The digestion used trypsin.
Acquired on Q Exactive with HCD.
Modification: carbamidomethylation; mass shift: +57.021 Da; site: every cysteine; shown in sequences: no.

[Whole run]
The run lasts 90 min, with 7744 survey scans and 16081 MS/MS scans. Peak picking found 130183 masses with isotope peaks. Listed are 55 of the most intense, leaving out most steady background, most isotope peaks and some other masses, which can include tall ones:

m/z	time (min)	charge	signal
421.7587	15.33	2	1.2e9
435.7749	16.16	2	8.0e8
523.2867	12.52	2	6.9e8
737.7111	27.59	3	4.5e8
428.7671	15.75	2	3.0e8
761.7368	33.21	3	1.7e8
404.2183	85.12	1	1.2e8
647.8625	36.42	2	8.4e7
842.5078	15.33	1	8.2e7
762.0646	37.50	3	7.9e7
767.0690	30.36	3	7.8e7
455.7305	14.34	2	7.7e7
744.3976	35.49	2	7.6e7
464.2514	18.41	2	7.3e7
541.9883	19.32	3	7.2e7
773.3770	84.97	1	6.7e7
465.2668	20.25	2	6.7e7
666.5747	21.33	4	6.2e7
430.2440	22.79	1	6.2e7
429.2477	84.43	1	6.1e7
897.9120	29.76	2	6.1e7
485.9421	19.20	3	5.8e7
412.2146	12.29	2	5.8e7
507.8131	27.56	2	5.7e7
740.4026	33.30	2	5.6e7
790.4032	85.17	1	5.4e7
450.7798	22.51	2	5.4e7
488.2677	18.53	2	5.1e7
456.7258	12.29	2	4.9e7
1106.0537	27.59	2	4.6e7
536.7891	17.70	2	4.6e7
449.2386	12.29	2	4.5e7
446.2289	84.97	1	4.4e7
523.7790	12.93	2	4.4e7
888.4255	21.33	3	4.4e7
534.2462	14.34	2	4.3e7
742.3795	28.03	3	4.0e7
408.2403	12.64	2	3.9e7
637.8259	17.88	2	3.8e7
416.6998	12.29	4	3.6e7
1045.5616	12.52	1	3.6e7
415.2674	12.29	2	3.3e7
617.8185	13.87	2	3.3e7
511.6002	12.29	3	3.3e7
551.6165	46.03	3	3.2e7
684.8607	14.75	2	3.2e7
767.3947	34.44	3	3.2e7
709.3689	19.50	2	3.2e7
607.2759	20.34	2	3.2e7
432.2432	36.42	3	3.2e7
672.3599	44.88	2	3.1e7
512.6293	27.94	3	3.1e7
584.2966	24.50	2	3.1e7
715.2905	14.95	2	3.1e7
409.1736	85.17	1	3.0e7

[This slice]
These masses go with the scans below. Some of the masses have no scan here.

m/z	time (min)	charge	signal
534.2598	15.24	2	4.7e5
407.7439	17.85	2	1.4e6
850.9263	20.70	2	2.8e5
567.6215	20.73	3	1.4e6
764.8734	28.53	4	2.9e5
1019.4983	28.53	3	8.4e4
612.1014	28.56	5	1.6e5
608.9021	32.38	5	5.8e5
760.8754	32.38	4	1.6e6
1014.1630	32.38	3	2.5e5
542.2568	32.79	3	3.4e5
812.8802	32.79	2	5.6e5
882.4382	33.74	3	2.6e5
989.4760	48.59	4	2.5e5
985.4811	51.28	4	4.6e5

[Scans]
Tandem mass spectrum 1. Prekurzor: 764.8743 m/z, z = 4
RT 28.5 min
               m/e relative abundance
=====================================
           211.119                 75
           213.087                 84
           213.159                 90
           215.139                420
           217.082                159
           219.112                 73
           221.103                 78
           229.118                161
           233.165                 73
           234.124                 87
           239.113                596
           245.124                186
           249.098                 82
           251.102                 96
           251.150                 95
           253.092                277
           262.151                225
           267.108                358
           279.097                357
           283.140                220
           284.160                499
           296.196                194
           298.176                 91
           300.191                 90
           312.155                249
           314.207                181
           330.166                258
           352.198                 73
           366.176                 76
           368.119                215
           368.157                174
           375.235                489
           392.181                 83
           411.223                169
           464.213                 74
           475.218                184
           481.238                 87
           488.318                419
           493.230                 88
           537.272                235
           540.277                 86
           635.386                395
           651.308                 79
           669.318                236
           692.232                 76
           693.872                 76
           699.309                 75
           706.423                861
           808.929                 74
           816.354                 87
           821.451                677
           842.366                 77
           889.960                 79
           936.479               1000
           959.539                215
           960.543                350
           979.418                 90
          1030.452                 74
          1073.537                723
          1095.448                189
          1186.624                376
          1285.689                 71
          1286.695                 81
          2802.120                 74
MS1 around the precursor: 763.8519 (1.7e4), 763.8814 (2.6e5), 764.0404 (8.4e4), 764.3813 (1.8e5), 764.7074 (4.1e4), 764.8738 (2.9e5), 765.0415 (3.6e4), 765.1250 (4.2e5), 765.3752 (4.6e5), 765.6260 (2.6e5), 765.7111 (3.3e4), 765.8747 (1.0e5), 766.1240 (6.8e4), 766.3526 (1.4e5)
Peak labels: 211.119 is int TH-CO | 213.159 is int VL | 215.139 is int TL | 219.112 is int AF | 221.103 is int TH-H2O | 229.118 is int DI | 239.113 is int TH | 245.124 is y2-NH3 | 249.098 is int HE-H2O | 251.102 is int YD-CO | 251.150 is int LH | 253.092 is int HD | 262.151 is y2 | 267.108 is int HE | 279.097 is int YD | 284.160 is b3-H2O | 296.196 is int ITV-H2O | 312.155 is int DIT-H2O | 314.207 is int ITV | 330.166 is int DIT | 352.198 is int LTH | 366.176 is int LHD | 368.119 is int HDD | 368.157 is int THE | 375.235 is y3 | 392.181 is int YDI | 464.213 is int YDGK | 481.238 is int LTHE | 488.318 is y4 | 493.230 is int YDIT | 537.272 is y9++ | 540.277 is b5 | 635.386 is y5 | 651.308 is b6-H2O | 669.318 is b6 | 693.872 is y12++ | 706.423 is y6 | 816.354 is b7 | 821.451 is y7 | 936.479 is y8 | 979.418 is b8 | 1030.452 is b9-CH4SO | 1073.537 is y9 | 1186.624 is y10 | 1285.689 is y11 | 1286.695 is y11 isotope
Putative peptide: STLTHEM[Oxidation]YDGKYDITVLHDDAFIISR (99%)

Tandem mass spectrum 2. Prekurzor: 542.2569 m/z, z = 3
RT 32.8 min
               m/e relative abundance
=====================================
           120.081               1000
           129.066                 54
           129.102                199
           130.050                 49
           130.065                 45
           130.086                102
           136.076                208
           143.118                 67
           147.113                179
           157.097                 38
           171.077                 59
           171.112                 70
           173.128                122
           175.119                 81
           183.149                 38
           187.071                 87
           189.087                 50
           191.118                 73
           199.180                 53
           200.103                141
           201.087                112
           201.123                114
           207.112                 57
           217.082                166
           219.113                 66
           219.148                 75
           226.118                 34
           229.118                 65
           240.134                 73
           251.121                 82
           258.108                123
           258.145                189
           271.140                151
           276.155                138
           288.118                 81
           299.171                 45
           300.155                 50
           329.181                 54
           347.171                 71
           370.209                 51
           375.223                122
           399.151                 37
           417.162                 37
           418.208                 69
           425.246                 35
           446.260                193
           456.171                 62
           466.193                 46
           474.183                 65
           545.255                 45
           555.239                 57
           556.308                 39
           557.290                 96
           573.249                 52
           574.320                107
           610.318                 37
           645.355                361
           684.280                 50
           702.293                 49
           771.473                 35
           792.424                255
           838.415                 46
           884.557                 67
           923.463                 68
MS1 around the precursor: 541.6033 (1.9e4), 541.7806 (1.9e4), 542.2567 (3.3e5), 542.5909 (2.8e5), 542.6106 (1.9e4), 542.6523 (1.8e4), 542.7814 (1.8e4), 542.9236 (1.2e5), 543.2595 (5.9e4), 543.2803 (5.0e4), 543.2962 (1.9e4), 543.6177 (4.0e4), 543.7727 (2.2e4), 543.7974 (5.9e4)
Peak labels: 120.081 is F immonium | 129.102 is y1-H2O | 130.086 is y1-NH3 | 143.118 is int AV-CO | 147.113 is y1 | 157.097 is int GV | 171.112 is int AV | 187.071 is int DA | 189.087 is a2 | 191.118 is int FA-CO | 200.103 is int AQ | 201.087 is int AE | 201.123 is int VE-CO | 217.082 is b2 | 219.113 is int FA | 229.118 is int VE | 258.108 is int AEG | 258.145 is y2-H2O | 271.140 is int AQA | 276.155 is y2 | 288.118 is b3 | 299.171 is int QAV | 300.155 is int AVE | 347.171 is int FAQ | 370.209 is int AQAV | 375.223 is y3 | 399.151 is b4-H2O | 417.162 is b4 | 418.208 is int FAQA | 446.260 is y4 | 456.171 is b5-H2O | 474.183 is b5 | 545.255 is a6 | 555.239 is b6-H2O | 556.308 is y5-H2O | 557.290 is y5-NH3 | 573.249 is b6 | 574.320 is y5 | 645.355 is y6 | 684.280 is b7-H2O | 702.293 is b7 | 792.424 is y7 | 923.463 is y8
Putative peptide: TDAEGVEMFAQAVEK (99%)

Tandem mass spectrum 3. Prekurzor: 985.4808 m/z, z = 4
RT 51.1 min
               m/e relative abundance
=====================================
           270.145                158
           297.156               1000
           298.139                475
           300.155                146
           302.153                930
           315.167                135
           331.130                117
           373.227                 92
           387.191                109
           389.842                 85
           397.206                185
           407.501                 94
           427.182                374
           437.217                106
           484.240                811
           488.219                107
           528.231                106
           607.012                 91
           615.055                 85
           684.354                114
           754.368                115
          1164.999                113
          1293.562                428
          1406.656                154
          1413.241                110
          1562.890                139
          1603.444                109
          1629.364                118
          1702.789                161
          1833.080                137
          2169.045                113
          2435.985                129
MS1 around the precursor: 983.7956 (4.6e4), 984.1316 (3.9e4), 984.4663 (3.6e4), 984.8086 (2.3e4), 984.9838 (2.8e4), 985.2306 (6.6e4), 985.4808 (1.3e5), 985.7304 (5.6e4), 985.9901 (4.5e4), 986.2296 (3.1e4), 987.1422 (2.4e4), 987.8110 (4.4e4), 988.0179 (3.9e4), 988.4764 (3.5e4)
Peak labels: 270.145 is int TPA | 297.156 is int PAQ | 298.139 is int PAE | 300.155 is int DAL | 302.153 is b3 | 315.167 is int VNT | 397.206 is y3 | 427.182 is int PAEE | 484.240 is y4 | 684.354 is y6 | 1293.562 is y11 | 1406.656 is y12 | 1702.789 is y15
Putative peptide: VMAVDALASSHPLTTPAEEVNTPAQISEMFDSISYSK with an M+2 precursor (55%)

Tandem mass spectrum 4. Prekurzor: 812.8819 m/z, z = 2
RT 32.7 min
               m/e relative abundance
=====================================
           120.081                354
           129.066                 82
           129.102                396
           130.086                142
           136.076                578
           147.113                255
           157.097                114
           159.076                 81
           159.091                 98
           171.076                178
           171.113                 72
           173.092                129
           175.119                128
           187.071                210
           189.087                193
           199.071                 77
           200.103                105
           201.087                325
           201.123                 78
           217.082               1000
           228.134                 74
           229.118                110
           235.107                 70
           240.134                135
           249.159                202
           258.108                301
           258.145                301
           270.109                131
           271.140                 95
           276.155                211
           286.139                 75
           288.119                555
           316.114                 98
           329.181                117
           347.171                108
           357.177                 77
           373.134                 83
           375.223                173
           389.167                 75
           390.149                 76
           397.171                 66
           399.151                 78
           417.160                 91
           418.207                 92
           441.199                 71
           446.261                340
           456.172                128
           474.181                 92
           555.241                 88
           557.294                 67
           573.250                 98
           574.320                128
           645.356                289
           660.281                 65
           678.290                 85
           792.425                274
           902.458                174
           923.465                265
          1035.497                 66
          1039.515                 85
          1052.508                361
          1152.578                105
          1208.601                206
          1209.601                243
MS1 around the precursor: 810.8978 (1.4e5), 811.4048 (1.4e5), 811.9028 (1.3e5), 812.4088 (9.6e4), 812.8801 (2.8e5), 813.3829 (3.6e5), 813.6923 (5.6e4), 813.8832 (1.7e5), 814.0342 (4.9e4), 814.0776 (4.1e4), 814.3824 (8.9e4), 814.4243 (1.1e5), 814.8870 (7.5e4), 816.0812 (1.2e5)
The same neutral mass as scan 2, in a different charge state and at about the same time. Shared peaks include that scan's y1, y2, y3, y4, y5, y6, y7 and y8.
Peak labels: 120.081 is F immonium | 129.102 is y1-H2O | 130.086 is y1-NH3 | 147.113 is y1 | 157.097 is int GV | 159.076 is int DA-CO | 171.113 is int AV | 173.092 is int AE-CO | 187.071 is int DA | 189.087 is a2 | 199.071 is b2-H2O | 200.103 is int AQ | 201.087 is int AE | 201.123 is int VE-CO | 217.082 is b2 | 229.118 is int VE | 258.108 is int AEG | 258.145 is y2-H2O | 270.109 is b3-H2O | 271.140 is int AQA | 276.155 is y2 | 286.139 is int EGV | 288.119 is b3 | 316.114 is int DAE | 347.171 is int FAQ | 357.177 is int AEGV | 373.134 is int DAEG | 375.223 is y3 | 389.167 is a4 | 399.151 is b4-H2O | 417.160 is b4 | 418.207 is int FAQA | 446.261 is y4 | 456.172 is b5-H2O | 474.181 is b5 | 555.241 is b6-H2O | 557.294 is y5-NH3 | 573.250 is b6 | 574.320 is y5 | 645.356 is y6 | 792.425 is y7 | 923.465 is y8 | 1052.508 is y9 | 1208.601 is y11 | 1209.601 is y11 isotope
Putative peptide: TDAEGVEMFAQAVEK (99%)

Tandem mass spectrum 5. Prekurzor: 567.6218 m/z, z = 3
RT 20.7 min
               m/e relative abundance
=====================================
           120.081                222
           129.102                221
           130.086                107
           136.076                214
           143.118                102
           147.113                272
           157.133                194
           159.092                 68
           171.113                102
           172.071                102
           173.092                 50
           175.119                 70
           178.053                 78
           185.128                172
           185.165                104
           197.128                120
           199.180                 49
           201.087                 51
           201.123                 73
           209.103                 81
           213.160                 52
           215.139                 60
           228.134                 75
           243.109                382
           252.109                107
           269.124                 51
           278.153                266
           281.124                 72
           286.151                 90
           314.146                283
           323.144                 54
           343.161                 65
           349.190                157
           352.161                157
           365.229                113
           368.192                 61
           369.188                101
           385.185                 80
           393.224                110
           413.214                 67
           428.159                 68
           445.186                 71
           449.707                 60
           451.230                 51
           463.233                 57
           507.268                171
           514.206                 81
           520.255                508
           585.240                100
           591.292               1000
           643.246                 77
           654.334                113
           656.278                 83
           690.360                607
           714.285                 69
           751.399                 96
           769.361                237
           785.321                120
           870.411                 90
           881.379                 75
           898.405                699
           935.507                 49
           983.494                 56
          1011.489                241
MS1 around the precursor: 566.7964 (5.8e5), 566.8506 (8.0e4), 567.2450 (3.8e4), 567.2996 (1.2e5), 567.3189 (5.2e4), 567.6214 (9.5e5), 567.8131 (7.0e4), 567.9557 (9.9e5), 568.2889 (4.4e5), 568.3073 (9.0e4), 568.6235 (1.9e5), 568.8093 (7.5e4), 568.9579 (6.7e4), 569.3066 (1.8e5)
Peak labels: 120.081 is F immonium | 129.102 is y1-H2O | 130.086 is y1-NH3 | 143.118 is int VA-CO | 147.113 is y1 | 157.133 is a2 | 171.113 is int VA | 172.071 is int GN | 185.128 is b2 | 185.165 is int IV-CO | 209.103 is int AH | 213.160 is int IV | 228.134 is int VAG | 243.109 is int AGN | 252.109 is int HN | 278.153 is y2 | 314.146 is int AGNA | 323.144 is int AHN | 349.190 is y3 | 365.229 is a4 | 385.185 is b7++ | 393.224 is b4 | 449.707 is b8++ | 463.233 is y4 | 507.268 is b5 | 514.206 is int HNFD | 520.255 is y5 | 591.292 is y6 | 654.334 is b6 | 690.360 is y7 | 769.361 is b7 | 870.411 is a8 | 881.379 is b8-NH3 | 898.405 is b8 | 983.494 is a9 | 1011.489 is b9
Putative peptide: LAAHNFDEIVAGNAMK (99%)

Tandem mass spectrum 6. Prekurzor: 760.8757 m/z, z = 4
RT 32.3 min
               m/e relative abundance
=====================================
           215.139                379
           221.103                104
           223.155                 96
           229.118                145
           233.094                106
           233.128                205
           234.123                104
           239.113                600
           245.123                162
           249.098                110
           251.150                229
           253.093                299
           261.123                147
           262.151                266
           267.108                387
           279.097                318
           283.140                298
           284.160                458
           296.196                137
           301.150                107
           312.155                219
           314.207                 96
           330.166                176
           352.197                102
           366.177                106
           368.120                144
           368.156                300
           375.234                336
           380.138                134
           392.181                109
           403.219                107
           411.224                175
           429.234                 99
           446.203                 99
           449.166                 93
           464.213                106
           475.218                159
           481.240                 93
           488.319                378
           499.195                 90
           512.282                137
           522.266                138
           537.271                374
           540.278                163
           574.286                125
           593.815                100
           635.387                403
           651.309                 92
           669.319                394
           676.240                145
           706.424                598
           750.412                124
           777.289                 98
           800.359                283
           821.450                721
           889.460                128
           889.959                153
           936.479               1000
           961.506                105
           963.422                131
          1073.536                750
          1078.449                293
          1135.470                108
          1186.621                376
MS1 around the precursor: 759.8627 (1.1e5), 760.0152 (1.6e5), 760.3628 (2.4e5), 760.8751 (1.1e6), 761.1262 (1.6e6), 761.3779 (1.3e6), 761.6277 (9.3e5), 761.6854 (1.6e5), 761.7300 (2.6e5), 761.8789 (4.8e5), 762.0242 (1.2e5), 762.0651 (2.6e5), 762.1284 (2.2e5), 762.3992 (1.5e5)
Relative to scan 1, the neutral mass is about 15.99 Da lighter. The peaks in common include scan 1's y4, y5, y6, y7, y8, y9, y9++ and y10. Shifted by that mass: that scan's b7 to 800.359, b8 to 963.422.
Peak labels: 215.139 is int TL | 221.103 is int TH-H2O | 223.155 is int LH-CO | 229.118 is int DI | 239.113 is int TH | 245.123 is y2-NH3 | 249.098 is int HE-H2O | 251.150 is int LH | 253.093 is int HD | 262.151 is y2 | 267.108 is int HE | 279.097 is int YD | 284.160 is b3-H2O | 296.196 is int ITV-H2O | 301.150 is int DGK | 312.155 is int DIT-H2O | 314.207 is int ITV | 330.166 is int DIT | 352.197 is int LTH | 366.177 is int LHD | 368.120 is int HDD | 368.156 is int THE | 375.234 is y3 | 392.181 is int YDI | 403.219 is b4 | 429.234 is y11+++ | 449.166 is int DDAF | 464.213 is int YDGK | 481.240 is int LTHE | 488.319 is y4 | 499.195 is int THEM | 512.282 is a5 | 522.266 is b5-H2O | 537.271 is y9++ | 540.278 is b5 | 593.815 is y10++ | 635.387 is y5 | 651.309 is b6-H2O | 669.319 is b6 | 706.424 is y6 | 750.412 is y13++ | 800.359 is b7 | 821.450 is y7 | 889.460 is y15++ | 889.959 is y15++ isotope | 936.479 is y8 | 963.422 is b8 | 1073.536 is y9 | 1078.449 is b9 | 1135.470 is b10 | 1186.621 is y10
Putative peptide: STLTHEMYDGKYDITVLHDDAFIISR (99%)

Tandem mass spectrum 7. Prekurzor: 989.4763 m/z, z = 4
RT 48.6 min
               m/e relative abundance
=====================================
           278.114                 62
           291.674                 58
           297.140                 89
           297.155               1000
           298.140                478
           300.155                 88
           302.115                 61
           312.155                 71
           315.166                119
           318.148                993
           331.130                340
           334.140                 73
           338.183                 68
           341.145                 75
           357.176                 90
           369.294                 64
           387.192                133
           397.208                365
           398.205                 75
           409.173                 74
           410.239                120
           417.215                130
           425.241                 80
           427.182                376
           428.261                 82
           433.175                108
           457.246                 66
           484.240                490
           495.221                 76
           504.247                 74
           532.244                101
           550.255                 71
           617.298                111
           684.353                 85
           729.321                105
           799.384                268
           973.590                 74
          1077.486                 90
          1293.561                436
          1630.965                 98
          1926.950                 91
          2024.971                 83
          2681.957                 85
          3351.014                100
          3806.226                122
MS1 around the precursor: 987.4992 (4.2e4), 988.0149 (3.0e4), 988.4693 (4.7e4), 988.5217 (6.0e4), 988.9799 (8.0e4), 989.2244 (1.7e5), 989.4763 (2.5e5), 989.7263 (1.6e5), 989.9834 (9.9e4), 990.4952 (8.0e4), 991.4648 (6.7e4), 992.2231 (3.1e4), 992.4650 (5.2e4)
Peak labels: 297.155 is int PAQ | 298.140 is int PAE | 300.155 is int DAL | 318.148 is b3 | 357.176 is int AVDA | 397.208 is y3 | 398.205 is int TPAQ | 410.239 is int PAQI | 417.215 is b4 | 427.182 is int PAEE | 433.175 is int M[Oxidation]AVD | 484.240 is y4 | 504.247 is a5 | 532.244 is b5 | 684.353 is y6 | 799.384 is y7 | 1077.486 is y9 | 1293.561 is y11
Putative peptide: VM[Oxidation]AVDALASSHPLTTPAEEVN[Deamidated]TPAQISEMFDSISYSK with an M+1 precursor (45%); or VM[Oxidation]AVDALASSHPLTTPAEEVNTPAQISEMFDSISYSK with an M+2 precursor (35%); or VM[Oxidation]AVDALASSHPLTTPAEEVNTPAQ[Deamidated]ISEMFDSISYSK with an M+1 precursor (10%)

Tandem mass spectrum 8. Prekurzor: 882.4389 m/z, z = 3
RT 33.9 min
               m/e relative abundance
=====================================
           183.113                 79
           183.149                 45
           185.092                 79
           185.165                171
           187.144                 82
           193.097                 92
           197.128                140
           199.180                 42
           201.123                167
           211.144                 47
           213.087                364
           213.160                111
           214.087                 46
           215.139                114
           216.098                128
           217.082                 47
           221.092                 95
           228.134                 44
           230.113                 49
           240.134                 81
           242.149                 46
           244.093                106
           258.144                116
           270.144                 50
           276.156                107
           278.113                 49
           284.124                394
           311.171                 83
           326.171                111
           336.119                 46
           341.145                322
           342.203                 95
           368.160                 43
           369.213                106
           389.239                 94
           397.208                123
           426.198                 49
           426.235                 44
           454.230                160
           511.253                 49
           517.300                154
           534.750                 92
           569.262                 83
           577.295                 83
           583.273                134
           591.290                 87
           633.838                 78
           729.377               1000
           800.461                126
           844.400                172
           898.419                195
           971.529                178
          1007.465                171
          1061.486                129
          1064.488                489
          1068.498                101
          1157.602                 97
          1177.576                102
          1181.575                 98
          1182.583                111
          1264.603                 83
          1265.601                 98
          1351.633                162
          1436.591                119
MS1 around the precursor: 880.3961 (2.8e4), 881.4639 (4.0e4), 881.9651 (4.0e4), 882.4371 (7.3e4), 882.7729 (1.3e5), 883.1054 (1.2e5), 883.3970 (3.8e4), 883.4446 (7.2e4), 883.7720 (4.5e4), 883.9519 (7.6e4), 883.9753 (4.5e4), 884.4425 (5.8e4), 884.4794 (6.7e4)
Peak labels: 183.113 is int LS-H2O | 185.092 is int PD-CO | 193.097 is int GY-CO | 201.123 is int LS | 213.087 is int PD | 216.098 is int EN-CO | 221.092 is int GY | 242.149 is int QI | 244.093 is int EN | 258.144 is y2-H2O | 276.156 is y2 | 284.124 is b3 | 326.171 is int PDL | 336.119 is int GYD | 341.145 is int PDQ | 369.213 is a4 | 389.239 is y3 | 397.208 is b4 | 426.235 is a5 | 454.230 is b5 | 517.300 is y4 | 534.750 is b10++ | 583.273 is b6 | 591.290 is b11++ | 729.377 is y6 | 844.400 is y7 | 1007.465 is y8 | 1064.488 is y9 | 1068.498 is b10 | 1177.576 is y10 | 1181.575 is b11 | 1182.583 is b11 isotope | 1264.603 is y11 | 1265.601 is y11 isotope | 1351.633 is y12
Putative peptide: APDLGENNKEILSSLGYDPDQIEK (99%)

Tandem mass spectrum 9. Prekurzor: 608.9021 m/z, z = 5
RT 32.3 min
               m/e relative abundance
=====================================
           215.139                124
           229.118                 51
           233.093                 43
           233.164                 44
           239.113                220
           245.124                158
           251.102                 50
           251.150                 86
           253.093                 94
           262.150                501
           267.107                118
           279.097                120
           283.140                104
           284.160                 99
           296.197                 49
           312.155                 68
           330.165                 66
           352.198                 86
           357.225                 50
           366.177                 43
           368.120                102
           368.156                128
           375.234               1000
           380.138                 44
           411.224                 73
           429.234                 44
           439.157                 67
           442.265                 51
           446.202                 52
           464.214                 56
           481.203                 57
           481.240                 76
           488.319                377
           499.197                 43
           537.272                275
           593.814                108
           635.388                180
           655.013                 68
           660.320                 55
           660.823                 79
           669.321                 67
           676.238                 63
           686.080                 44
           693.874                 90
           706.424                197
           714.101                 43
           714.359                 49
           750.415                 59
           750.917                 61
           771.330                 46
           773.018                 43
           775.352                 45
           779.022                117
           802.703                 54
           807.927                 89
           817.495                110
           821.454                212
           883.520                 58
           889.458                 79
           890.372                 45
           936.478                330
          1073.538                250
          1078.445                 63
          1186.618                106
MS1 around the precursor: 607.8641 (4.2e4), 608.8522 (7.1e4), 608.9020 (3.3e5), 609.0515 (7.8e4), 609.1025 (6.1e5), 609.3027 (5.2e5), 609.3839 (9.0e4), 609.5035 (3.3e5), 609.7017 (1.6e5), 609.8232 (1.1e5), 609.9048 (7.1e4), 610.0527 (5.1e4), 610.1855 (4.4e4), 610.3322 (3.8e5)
Same neutral mass as scan 6, in a different charge state and at about the same time. Recurring here: that scan's y8, y9, y9++, y10, y10++, y11+++, y13++ and y15++.
Peak labels: 215.139 is int TL | 229.118 is int DI | 239.113 is int TH | 245.124 is y2-NH3 | 251.102 is int YD-CO | 251.150 is int LH | 253.093 is int HD | 262.150 is y2 | 267.107 is int HE | 279.097 is int YD | 284.160 is b3-H2O | 312.155 is int DIT-H2O | 330.165 is int DIT | 352.198 is int LTH | 357.225 is y3-H2O | 366.177 is int LHD | 368.120 is int HDD | 368.156 is int THE | 375.234 is y3 | 429.234 is y11+++ | 439.157 is int HDDA | 464.214 is int YDGK | 481.203 is int LHDD | 481.240 is int LTHE | 488.319 is y4 | 499.197 is int THEM | 537.272 is y9++ | 593.814 is y10++ | 635.388 is y5 | 655.013 is y17+++ | 669.321 is b6 | 693.874 is y12++ | 706.424 is y6 | 750.415 is y13++ | 750.917 is y13++ isotope | 771.330 is b13++ | 779.022 is b20+++ | 802.703 is b21+++ | 807.927 is y14++ | 821.454 is y7 | 889.458 is y15++ | 936.478 is y8 | 1073.538 is y9 | 1078.445 is b9 | 1186.618 is y10
Putative peptide: STLTHEMYDGKYDITVLHDDAFIISR (99%)

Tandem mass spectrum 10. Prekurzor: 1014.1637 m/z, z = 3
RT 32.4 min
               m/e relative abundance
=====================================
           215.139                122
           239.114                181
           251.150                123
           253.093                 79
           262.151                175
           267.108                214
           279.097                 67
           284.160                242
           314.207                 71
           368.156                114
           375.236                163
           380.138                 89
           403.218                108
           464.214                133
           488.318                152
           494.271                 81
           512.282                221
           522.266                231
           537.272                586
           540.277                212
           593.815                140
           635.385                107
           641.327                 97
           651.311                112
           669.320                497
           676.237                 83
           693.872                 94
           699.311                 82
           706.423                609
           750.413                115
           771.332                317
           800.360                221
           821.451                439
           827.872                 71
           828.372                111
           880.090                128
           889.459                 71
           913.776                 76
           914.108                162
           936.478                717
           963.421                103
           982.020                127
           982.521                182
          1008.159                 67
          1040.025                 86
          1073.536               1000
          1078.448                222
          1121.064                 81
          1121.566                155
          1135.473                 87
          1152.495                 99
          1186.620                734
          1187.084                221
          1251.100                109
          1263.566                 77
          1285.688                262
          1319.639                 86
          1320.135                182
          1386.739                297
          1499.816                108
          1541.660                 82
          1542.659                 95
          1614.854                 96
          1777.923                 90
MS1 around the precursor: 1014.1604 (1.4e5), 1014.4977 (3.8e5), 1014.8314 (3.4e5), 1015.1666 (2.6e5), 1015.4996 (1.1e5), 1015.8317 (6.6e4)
Same neutral mass as scan 6, in a different charge state and at about the same time. Recurring here: that scan's y7, y8, y9, y9++, y10, y10++, y13++ and y15++.
Peak labels: 215.139 is int TL | 239.114 is int TH | 251.150 is int LH | 253.093 is int HD | 262.151 is y2 | 267.108 is int HE | 279.097 is int YD | 284.160 is b3-H2O | 314.207 is int ITV | 368.156 is int THE | 375.236 is y3 | 403.218 is b4 | 464.214 is int YDGK | 488.318 is y4 | 512.282 is a5 | 522.266 is b5-H2O | 537.272 is y9++ | 540.277 is b5 | 593.815 is y10++ | 635.385 is y5 | 641.327 is a6 | 651.311 is b6-H2O | 669.320 is b6 | 693.872 is y12++ | 706.423 is y6 | 750.413 is y13++ | 771.332 is b13++ | 800.360 is b7 | 821.451 is y7 | 827.872 is b14++ | 828.372 is b14++ isotope | 889.459 is y15++ | 913.776 is y23+++ | 914.108 is y23+++ isotope | 936.478 is y8 | 963.421 is b8 | 982.020 is y17++ | 982.521 is y17++ isotope | 1008.159 is prec-H2O+++ | 1073.536 is y9 | 1078.448 is b9 | 1121.064 is y19++ | 1121.566 is y19++ isotope | 1135.473 is b10 | 1186.620 is y10 | 1251.100 is y21++ | 1263.566 is b11 | 1285.688 is y11 | 1319.639 is y22++ | 1320.135 is y22++ isotope | 1386.739 is y12 | 1499.816 is y13 | 1541.660 is b13 | 1542.659 is b13 isotope | 1614.854 is y14 | 1777.923 is y15
Putative peptide: STLTHEMYDGKYDITVLHDDAFIISR (99%)

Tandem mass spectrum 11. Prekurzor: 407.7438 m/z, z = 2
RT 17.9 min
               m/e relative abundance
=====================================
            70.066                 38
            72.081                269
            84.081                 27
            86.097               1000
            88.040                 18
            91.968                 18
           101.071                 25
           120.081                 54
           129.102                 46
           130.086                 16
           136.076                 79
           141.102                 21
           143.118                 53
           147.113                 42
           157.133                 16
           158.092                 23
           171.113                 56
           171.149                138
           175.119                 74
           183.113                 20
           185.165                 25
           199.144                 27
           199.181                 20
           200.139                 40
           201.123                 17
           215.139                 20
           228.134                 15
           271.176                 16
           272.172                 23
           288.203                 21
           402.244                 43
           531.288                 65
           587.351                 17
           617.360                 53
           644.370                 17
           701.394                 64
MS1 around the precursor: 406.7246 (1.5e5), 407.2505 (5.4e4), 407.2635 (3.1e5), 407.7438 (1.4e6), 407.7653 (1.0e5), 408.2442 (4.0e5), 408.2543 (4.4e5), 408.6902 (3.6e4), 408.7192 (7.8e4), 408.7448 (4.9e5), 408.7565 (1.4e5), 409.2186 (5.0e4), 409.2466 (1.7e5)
Peak labels: 86.097 is L/I immonium | 143.118 is a2 | 158.092 is y1-NH3 | 171.113 is b2 | 175.119 is y1 | 200.139 is int NL-CO | 228.134 is int NL | 271.176 is y2-NH3 | 288.203 is y2 | 402.244 is y3 | 531.288 is y4 | 644.370 is y5 | 701.394 is y6
Putative peptide: LGIENLR (95%)

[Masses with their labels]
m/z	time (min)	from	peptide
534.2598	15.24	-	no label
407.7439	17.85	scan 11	LGIENLR
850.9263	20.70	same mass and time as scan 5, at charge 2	LAAHNFDEIVAGNAMK
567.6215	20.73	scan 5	LAAHNFDEIVAGNAMK
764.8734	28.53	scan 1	STLTHEM[Oxidation]YDGKYDITVLHDDAFIISR
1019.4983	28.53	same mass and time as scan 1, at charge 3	STLTHEM[Oxidation]YDGKYDITVLHDDAFIISR
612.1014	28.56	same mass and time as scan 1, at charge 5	STLTHEM[Oxidation]YDGKYDITVLHDDAFIISR
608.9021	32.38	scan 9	STLTHEMYDGKYDITVLHDDAFIISR
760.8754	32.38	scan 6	STLTHEMYDGKYDITVLHDDAFIISR
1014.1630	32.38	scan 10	STLTHEMYDGKYDITVLHDDAFIISR
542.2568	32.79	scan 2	TDAEGVEMFAQAVEK
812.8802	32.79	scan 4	TDAEGVEMFAQAVEK
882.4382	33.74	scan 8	APDLGENNKEILSSLGYDPDQIEK
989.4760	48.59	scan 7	VM[Oxidation]AVDALASSHPLTTPAEEVN[Deamidated]TPAQISEMFDSISYSK with an M+1 precursor (uncertain)
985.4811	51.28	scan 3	VMAVDALASSHPLTTPAEEVNTPAQISEMFDSISYSK with an M+2 precursor (uncertain)